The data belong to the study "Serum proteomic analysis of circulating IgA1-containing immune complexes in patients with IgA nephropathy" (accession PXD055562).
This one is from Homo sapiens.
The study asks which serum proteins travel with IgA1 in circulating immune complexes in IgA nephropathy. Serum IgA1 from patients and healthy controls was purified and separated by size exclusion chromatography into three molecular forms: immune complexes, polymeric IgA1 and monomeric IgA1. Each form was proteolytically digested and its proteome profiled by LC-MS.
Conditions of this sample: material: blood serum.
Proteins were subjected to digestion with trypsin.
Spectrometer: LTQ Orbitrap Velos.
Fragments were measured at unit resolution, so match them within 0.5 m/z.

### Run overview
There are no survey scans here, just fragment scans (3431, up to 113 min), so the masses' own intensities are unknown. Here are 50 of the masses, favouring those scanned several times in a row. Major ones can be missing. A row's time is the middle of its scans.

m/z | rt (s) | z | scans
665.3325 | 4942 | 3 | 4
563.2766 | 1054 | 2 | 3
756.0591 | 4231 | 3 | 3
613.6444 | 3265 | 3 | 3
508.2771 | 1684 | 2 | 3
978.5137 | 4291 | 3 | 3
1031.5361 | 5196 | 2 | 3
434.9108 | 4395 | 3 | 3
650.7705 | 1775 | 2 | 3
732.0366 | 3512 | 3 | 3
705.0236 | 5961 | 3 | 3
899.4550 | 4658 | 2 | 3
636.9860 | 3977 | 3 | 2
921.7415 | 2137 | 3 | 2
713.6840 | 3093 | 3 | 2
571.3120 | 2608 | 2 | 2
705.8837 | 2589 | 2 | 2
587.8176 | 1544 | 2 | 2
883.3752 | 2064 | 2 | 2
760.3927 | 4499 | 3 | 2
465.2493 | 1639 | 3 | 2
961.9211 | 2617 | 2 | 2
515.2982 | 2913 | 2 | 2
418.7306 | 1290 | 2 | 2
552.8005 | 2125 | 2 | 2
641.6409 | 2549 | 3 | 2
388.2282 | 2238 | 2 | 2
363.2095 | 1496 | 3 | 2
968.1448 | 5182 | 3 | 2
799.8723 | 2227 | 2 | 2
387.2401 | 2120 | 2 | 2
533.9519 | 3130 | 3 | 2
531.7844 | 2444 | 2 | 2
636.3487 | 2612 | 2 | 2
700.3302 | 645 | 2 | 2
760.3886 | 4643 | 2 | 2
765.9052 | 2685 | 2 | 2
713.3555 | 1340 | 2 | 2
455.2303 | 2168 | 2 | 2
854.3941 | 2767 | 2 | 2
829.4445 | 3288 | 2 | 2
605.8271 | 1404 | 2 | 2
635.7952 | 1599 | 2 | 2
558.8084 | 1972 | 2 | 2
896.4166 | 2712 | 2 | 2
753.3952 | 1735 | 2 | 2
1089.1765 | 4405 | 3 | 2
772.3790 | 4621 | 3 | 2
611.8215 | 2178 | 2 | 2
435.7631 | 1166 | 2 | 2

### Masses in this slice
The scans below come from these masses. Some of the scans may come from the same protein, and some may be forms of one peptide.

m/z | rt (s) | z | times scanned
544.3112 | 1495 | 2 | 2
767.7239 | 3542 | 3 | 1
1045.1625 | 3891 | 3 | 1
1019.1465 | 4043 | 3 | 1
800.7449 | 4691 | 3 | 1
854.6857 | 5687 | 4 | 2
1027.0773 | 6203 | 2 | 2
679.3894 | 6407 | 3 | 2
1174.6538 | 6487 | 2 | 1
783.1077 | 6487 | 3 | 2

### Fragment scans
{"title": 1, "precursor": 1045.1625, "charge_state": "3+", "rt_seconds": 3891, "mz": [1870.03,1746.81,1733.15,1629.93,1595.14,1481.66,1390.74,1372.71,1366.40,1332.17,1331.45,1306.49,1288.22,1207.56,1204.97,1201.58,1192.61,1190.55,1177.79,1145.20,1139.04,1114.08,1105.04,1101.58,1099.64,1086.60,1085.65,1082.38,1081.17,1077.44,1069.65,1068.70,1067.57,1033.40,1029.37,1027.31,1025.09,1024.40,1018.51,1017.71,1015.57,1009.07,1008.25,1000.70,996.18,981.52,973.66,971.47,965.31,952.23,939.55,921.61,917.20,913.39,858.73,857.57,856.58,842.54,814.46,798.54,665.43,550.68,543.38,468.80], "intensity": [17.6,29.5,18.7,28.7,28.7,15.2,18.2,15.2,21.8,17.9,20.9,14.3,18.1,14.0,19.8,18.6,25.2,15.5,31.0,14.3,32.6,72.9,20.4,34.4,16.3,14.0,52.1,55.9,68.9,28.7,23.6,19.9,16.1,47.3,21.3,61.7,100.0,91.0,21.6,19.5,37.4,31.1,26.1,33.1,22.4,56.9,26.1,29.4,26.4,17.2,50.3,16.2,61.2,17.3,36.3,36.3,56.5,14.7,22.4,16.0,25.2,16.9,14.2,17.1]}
Peptide: LQETSNWLLSQQQADGSFQDPC[+57.0215]PVLDR as its M+1 isotope
Conf.: 45%
Lower-ranked matches: LQETSNWLLSQQQ[+0.9840]ADGSFQDPC[+57.0215]PVLDR (15%); LQETSN[+0.9840]WLLSQQQADGSFQDPC[+57.0215]PVLDR (10%); LQETSNWLLSQQ[+0.9840]QADGSFQDPC[+57.0215]PVLDR (10%)
From: Complement C4-A (C4A, P0C0L4), if the peptide is right
What each peak is, taking the likeliest candidate: 814.46 b14++ | 842.54 b7-NH3 | 856.58 y7 | 857.57 y7 isotope | 917.20 y16++ | 971.47 y8 | 1017.71 b18++ | 1024.40 y18++ | 1067.57 b9-H2O | 1068.70 b9-NH3 | 1081.17 y19++ | 1085.65 b9 | 1086.60 b9 isotope | 1099.64 y9 | 1139.04 b20++ | 1331.45 y23++ | 1372.71 y12-H2O or y24-H2O++ | 1390.74 y12

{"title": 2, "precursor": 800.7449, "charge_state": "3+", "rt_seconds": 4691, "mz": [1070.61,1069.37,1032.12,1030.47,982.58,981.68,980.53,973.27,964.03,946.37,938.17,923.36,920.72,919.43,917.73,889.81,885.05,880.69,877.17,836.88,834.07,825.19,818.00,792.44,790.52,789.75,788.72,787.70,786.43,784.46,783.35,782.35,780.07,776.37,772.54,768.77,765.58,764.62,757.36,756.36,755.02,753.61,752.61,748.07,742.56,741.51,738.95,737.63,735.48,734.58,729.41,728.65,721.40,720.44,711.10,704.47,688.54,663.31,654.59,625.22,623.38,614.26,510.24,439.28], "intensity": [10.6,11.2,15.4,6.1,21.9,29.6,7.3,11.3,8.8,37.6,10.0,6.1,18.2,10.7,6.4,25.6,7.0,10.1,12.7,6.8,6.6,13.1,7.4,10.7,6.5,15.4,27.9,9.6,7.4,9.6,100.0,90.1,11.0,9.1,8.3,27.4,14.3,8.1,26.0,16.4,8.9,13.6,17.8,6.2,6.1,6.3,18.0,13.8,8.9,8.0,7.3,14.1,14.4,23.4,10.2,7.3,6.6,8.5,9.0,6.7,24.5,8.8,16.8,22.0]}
Peptide: DYQELMNTKLALDLEIATYR
Conf.: 95%
Lower-ranked matches: nothing close
From: Keratin, type II cytoskeletal 1 (KRT1, P04264) (or a close relative)
What each peak is: 439.28 y3 | 510.24 y4 | 623.38 y5 | 654.59 b11++ | 711.10 b12++ | 752.61 y6 | 825.19 b14++ | 889.81 b15++ | 946.37 b16++ | 980.53 y8 | 981.68 b17++ | 1032.12 b18++

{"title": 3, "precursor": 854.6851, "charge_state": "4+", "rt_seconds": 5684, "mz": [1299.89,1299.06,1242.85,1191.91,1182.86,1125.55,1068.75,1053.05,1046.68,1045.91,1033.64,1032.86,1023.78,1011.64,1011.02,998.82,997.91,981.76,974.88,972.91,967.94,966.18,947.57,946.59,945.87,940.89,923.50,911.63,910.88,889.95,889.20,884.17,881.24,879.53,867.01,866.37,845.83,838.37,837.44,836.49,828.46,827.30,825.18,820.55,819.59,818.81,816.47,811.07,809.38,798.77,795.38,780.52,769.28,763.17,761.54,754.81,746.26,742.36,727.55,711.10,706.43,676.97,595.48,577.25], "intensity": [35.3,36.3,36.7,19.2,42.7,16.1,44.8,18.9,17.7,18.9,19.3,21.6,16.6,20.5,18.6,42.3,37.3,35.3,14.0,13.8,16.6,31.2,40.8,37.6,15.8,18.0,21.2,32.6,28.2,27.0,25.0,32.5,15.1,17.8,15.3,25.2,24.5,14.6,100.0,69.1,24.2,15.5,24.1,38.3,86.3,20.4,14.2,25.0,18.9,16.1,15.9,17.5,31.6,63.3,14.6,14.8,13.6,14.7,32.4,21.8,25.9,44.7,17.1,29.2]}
Peptide: DYQELMN[+0.9840]TKLALDLEIATYRTLLEGEESR
Conf.: 40%
Lower-ranked matches: DYQELMNTKLALDLEIATYRTLLEGEESR as its M+1 isotope (20%); DYQ[+0.9840]ELMNTKLALDLEIATYRTLLEGEESR (20%)
From: Keratin, type II cytoskeletal 1 (KRT1, P04264) (or a close relative)
What each peak is, taking the likeliest candidate: 577.25 y5 | 595.48 y10++ | 676.97 y11++ | 706.43 y6 | 763.17 y13++ | 769.28 b13++ | 780.52 b6 | 819.59 y7 or y14++ | 884.17 y15++ | 889.95 b15++ | 923.50 y24+++ | 940.89 y16++ | 946.59 b16++ | 947.57 b24+++ | 997.91 y17++ | 1023.78 b18-H2O++ | 1032.86 b18++ | 1242.85 b21++ | 1299.06 b22++

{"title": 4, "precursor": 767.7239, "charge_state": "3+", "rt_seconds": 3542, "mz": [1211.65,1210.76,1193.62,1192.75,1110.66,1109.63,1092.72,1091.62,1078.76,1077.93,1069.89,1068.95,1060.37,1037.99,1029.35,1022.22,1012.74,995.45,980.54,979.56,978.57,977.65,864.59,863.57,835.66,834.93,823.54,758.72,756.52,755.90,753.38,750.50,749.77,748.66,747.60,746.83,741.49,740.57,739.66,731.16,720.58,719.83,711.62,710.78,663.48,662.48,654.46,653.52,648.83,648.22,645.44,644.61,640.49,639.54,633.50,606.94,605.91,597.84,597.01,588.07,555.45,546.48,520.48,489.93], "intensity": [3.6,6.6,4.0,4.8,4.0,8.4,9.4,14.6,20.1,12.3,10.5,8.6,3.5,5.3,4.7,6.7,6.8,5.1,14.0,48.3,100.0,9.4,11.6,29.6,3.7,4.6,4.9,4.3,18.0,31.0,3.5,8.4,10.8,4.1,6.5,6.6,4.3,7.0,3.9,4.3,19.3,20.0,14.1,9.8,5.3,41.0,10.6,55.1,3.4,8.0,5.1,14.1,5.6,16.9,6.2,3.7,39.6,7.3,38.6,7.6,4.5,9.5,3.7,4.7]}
Peptide: no peptide assigned

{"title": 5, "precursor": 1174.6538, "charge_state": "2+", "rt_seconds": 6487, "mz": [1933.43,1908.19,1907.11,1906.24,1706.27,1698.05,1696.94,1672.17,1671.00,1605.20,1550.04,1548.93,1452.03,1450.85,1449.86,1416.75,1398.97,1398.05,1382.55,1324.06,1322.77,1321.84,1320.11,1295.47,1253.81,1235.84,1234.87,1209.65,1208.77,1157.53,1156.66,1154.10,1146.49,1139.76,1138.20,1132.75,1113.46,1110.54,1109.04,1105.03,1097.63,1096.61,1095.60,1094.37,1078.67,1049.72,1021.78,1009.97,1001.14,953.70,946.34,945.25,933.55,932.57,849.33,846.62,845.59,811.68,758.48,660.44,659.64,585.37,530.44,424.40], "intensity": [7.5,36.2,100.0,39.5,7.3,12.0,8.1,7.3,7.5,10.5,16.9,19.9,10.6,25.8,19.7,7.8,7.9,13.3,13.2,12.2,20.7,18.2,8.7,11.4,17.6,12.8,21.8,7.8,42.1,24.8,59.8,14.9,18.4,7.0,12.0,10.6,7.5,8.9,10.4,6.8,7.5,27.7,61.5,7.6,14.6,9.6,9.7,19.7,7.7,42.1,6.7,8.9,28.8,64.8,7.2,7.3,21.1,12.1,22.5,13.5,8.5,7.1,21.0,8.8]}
Peptide: LNTIPLFVQ[+0.9840]LLYSSVENIQR
Conf.: 50%
Lower-ranked matches: LNTIPLFVQLLYSSVENIQR as its M+1 isotope (25%); LN[+0.9840]TIPLFVQLLYSSVENIQR (15%)
From: Junction plakoglobin (JUP, P14923)
What each peak is, taking the likeliest candidate: 424.40 b4-H2O | 530.44 y4 | 758.48 y6 | 845.59 y7 | 846.62 y7 isotope | 849.33 y14++ | 932.57 y8 | 933.55 y8 isotope | 945.25 y16-H2O++ | 1078.67 y9-NH3 | 1095.60 y9 | 1096.61 y9 isotope | 1208.77 y10 | 1209.65 y10 isotope | 1253.81 b11 | 1321.84 y11 | 1416.75 b12 | 1450.85 y12 | 1452.03 y12 isotope | 1696.94 y14 | 1907.11 y16 | 1908.19 y16 isotope

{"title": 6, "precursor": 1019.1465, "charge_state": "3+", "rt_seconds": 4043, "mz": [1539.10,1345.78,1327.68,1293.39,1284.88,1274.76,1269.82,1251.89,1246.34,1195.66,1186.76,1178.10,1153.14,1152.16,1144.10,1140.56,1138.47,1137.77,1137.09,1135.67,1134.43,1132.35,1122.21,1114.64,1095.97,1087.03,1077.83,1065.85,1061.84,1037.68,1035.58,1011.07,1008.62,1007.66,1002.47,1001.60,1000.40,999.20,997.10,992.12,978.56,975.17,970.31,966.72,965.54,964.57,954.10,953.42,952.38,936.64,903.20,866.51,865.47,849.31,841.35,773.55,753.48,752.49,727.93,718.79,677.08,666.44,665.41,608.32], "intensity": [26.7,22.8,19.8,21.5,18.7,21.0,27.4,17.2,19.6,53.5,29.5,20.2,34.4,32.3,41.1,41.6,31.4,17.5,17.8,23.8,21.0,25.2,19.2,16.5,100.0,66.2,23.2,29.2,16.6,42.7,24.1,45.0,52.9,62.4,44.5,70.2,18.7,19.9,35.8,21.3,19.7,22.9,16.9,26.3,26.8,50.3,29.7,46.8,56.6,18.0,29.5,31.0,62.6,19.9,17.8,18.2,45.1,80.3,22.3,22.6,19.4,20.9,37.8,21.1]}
Peptide: ALYDAELSQ[+0.9840]MQTHISDTSVVLSM[+15.9949]DNNR
Conf.: 40%
Lower-ranked matches: ALYDAELSQMQTHISDTSVVLSM[+15.9949]DNNR as its M+1 isotope (25%); ALYDAELSQMQ[+0.9840]THISDTSVVLSM[+15.9949]DNNR (20%)
From: Keratin, type II cytoskeletal 6A (KRT6A, P02538) (or a close relative)
What each peak is, taking the likeliest candidate: 665.41 y5 | 666.44 y5 isotope | 752.49 y6 | 753.48 y6 isotope | 865.47 y7 | 866.51 y7 isotope | 903.20 y16++ or b16++ | 964.57 y8 | 965.54 y8 isotope | 997.10 b18++ | 1095.97 b20++ | 1140.56 y20++ | 1251.89 y11 or b11 | 1269.82 b23++

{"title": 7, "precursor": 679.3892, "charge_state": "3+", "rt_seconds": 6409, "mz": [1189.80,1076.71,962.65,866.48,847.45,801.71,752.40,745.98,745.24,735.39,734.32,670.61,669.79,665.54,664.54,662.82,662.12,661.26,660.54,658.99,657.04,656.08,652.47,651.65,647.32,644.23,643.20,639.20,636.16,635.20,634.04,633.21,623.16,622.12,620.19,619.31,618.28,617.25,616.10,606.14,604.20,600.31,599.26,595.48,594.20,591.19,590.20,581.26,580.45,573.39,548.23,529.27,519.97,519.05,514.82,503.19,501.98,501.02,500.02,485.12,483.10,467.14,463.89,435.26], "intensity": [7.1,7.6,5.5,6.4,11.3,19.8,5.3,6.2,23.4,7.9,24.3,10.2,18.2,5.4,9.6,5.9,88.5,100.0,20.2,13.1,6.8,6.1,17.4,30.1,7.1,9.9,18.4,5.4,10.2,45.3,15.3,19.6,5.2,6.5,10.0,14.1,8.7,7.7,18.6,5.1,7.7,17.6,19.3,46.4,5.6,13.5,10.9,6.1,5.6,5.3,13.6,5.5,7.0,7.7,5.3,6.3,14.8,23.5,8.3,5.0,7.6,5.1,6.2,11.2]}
Peptide: VPLLLSEPINIIDALEMR
Conf.: 90%
Lower-ranked matches: nothing close
From: Apolipoprotein B-100 (APOB, P04114)
What each peak is: 435.26 y3 | 548.23 y4 | 595.48 b11++ | 619.31 y5 | 643.20 y11++ or b12-H2O++ | 651.65 b12++ | 734.32 y6 | 735.39 y6 isotope | 745.24 b14++ | 752.40 b7 | 801.71 b15++ | 847.45 y7 | 962.65 b9 | 1076.71 b10 | 1189.80 b11

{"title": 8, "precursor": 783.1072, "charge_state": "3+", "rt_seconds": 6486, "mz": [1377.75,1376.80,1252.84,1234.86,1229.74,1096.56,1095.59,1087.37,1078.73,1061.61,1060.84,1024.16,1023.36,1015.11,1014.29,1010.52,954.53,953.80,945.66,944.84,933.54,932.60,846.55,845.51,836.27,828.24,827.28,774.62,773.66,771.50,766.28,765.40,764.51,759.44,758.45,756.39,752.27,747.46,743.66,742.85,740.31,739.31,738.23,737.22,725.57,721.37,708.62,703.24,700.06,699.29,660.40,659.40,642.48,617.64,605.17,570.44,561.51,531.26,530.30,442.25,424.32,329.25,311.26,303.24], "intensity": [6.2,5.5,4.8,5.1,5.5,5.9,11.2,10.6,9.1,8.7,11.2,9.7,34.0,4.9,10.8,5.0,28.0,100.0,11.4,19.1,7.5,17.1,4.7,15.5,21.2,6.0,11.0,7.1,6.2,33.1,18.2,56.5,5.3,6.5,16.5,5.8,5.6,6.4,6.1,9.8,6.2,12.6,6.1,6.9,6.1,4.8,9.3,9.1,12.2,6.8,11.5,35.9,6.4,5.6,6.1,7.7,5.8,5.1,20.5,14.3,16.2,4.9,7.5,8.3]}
Peptide: LNTIPLFVQLLYSSVENIQR
Conf.: 99%
Lower-ranked matches: nothing close
From: Junction plakoglobin (JUP, P14923)
What each peak is: 303.24 y2 | 311.26 b3-H2O | 329.25 b3 | 424.32 b4-H2O | 442.25 b4 | 530.30 y4 | 531.26 y4 isotope | 561.51 b10-H2O++ | 570.44 b10++ | 659.40 y5 | 660.40 y5 isotope | 708.62 b12++ | 725.57 y12++ | 758.45 y6 | 759.44 y6 isotope | 771.50 a7 | 836.27 b15-H2O++ | 845.51 y7 | 846.55 y7 isotope | 932.60 y8 | 933.54 y8 isotope | 953.80 y16++ | 1014.29 b18-H2O++ | 1023.36 b18++ | 1060.84 y18++ | 1087.37 b19++ | 1095.59 y9 | 1096.56 y9 isotope | 1234.86 b11-H2O | 1252.84 b11

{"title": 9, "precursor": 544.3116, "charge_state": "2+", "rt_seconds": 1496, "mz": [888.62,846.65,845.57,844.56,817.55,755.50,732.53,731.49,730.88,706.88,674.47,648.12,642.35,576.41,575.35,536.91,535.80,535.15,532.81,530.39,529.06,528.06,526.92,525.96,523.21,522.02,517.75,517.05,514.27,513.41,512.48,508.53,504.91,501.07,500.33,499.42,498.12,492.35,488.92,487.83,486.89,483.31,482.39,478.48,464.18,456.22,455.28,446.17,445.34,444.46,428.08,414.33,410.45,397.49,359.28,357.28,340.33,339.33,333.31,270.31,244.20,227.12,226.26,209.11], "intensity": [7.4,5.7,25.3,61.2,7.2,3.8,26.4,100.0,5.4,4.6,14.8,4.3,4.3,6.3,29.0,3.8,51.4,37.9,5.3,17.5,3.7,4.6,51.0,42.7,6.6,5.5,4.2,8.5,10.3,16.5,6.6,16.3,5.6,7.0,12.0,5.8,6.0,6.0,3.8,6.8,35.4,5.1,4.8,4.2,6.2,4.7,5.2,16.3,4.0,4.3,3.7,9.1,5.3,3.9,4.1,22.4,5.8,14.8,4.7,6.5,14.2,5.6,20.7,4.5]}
Peptide: DKIGVELTGR
Conf.: 90%
Lower-ranked matches: nothing close
From: Apolipoprotein B-100 (APOB, P04114)
What each peak is: 226.26 b2-H2O | 244.20 b2 | 333.31 y3 | 339.33 b3-H2O | 357.28 b3 | 414.33 b4 | 486.89 y9++ | 513.41 b5 | 535.80 prec-H2O++ | 575.35 y5 | 576.41 y5 isotope | 642.35 b6 | 674.47 y6 | 731.49 y7 | 732.53 y7 isotope | 755.50 b7 | 844.56 y8 | 845.57 y8 isotope

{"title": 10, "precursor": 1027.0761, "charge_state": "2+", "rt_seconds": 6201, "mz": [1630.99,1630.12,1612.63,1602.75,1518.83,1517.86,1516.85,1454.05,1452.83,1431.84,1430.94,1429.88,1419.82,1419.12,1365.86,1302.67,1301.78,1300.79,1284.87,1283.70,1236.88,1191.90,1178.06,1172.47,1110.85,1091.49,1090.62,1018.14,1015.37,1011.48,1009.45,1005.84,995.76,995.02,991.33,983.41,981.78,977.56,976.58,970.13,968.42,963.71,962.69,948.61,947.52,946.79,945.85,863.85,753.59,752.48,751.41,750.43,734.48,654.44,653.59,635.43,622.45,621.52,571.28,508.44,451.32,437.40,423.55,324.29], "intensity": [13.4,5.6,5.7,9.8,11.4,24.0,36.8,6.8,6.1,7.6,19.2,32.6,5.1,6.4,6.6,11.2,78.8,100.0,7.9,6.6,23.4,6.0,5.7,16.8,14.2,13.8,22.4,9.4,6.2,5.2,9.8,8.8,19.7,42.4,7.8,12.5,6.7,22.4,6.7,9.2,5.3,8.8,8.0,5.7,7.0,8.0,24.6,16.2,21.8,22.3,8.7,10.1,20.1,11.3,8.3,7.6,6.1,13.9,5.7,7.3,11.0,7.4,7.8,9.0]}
Peptide: VPLLLSEPINIIDALEM[+15.9949]R as its M+1 isotope
Conf.: 70%
Lower-ranked matches: VPLLLSEPIN[+0.9840]IIDALEM[+15.9949]R (20%)
The extra dalton could be deamidation or an isotope peak.
From: Apolipoprotein B-100 (APOB, P04114)
What each peak is, taking the likeliest candidate: 423.55 b4 | 451.32 y3 | 508.44 a5 | 635.43 y5 | 734.48 b7-H2O | 750.43 y6 | 752.48 b7 | 962.69 b9 | 976.58 y8 | 1090.62 y9 | 1091.49 y9 isotope | 1283.70 y11-NH3 | 1284.87 b12-H2O | 1300.79 y11 | 1301.78 y11 isotope | 1429.88 y12 | 1430.94 y12 isotope | 1516.85 y13 | 1517.86 y13 isotope | 1630.12 y14

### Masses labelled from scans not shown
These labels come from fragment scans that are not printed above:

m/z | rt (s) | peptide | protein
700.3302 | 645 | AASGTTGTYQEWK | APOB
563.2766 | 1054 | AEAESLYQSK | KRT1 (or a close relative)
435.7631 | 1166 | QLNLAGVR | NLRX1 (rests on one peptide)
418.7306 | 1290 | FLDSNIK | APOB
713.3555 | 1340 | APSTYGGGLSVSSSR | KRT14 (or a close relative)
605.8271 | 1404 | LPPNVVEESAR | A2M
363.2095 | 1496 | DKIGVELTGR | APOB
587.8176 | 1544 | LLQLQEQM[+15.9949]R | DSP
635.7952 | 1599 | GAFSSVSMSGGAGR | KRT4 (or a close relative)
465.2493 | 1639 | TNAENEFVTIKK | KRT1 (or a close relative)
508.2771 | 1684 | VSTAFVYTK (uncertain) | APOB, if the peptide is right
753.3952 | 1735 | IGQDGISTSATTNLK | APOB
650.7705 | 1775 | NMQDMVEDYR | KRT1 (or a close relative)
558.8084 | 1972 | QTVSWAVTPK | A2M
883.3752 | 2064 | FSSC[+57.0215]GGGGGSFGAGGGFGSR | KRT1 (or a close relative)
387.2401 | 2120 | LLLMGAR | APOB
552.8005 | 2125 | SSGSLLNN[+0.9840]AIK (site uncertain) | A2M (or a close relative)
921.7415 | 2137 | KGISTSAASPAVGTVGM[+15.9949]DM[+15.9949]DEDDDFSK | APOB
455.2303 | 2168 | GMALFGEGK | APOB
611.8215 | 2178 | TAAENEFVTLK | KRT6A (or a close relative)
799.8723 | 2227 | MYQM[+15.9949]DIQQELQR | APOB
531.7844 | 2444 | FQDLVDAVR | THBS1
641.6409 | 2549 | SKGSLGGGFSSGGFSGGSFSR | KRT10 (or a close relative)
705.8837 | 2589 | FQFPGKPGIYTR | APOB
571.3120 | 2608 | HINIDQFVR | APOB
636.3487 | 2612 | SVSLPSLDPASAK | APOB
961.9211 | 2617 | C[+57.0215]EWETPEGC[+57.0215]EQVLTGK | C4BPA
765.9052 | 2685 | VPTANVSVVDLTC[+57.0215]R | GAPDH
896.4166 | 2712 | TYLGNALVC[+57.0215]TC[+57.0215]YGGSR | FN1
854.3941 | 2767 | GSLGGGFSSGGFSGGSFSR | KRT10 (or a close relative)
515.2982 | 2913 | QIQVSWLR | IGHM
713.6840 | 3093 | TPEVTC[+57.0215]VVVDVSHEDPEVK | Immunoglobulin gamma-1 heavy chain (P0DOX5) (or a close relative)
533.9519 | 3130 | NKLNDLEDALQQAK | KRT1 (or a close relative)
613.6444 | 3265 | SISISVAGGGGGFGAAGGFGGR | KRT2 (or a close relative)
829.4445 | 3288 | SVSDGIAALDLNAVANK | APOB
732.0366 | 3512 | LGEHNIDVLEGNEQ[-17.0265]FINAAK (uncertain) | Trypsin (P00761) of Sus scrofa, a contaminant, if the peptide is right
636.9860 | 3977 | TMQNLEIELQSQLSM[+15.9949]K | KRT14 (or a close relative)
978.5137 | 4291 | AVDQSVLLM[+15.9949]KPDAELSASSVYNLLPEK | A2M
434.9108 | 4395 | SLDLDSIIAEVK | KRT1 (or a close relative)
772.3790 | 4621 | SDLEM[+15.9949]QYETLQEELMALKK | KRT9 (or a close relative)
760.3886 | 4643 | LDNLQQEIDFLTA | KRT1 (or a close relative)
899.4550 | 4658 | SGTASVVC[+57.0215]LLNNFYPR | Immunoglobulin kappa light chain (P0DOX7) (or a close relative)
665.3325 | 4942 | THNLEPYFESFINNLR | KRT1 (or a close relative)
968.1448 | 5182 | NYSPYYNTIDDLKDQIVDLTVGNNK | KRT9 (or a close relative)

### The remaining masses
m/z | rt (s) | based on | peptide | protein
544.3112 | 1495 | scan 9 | DKIGVELTGR | APOB
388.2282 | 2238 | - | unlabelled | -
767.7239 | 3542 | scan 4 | unlabelled | -
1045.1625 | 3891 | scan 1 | LQETSNWLLSQQQADGSFQDPC[+57.0215]PVLDR as its M+1 isotope (only a guess) | C4A, if the peptide is right
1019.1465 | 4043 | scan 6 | ALYDAELSQ[+0.9840]MQTHISDTSVVLSM[+15.9949]DNNR (modification uncertain) | KRT6A (or a close relative)
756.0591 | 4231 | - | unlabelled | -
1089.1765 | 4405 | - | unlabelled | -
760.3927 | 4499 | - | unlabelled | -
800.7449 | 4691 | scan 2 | DYQELMNTKLALDLEIATYR | KRT1 (or a close relative)
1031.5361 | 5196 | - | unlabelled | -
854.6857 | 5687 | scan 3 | DYQELMN[+0.9840]TKLALDLEIATYRTLLEGEESR (modification uncertain) | KRT1 (or a close relative)
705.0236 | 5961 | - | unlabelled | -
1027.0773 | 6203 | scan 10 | VPLLLSEPINIIDALEM[+15.9949]R as its M+1 isotope (uncertain) | APOB
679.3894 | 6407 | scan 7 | VPLLLSEPINIIDALEMR | APOB
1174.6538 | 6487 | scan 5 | LNTIPLFVQ[+0.9840]LLYSSVENIQR (modification uncertain) | JUP
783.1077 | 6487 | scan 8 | LNTIPLFVQLLYSSVENIQR | JUP

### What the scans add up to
- Scans 2 and 3: 2 peptides of Keratin, type II cytoskeletal 1 (KRT1, P04264). These scans cover residues 464-492 of its 644 residues.
- Scans 7, 9 and 10: 2 peptides of Apolipoprotein B-100 (APOB, P04114). These scans cover residues 2003-2012 and 2026-2043 of its 4563 residues.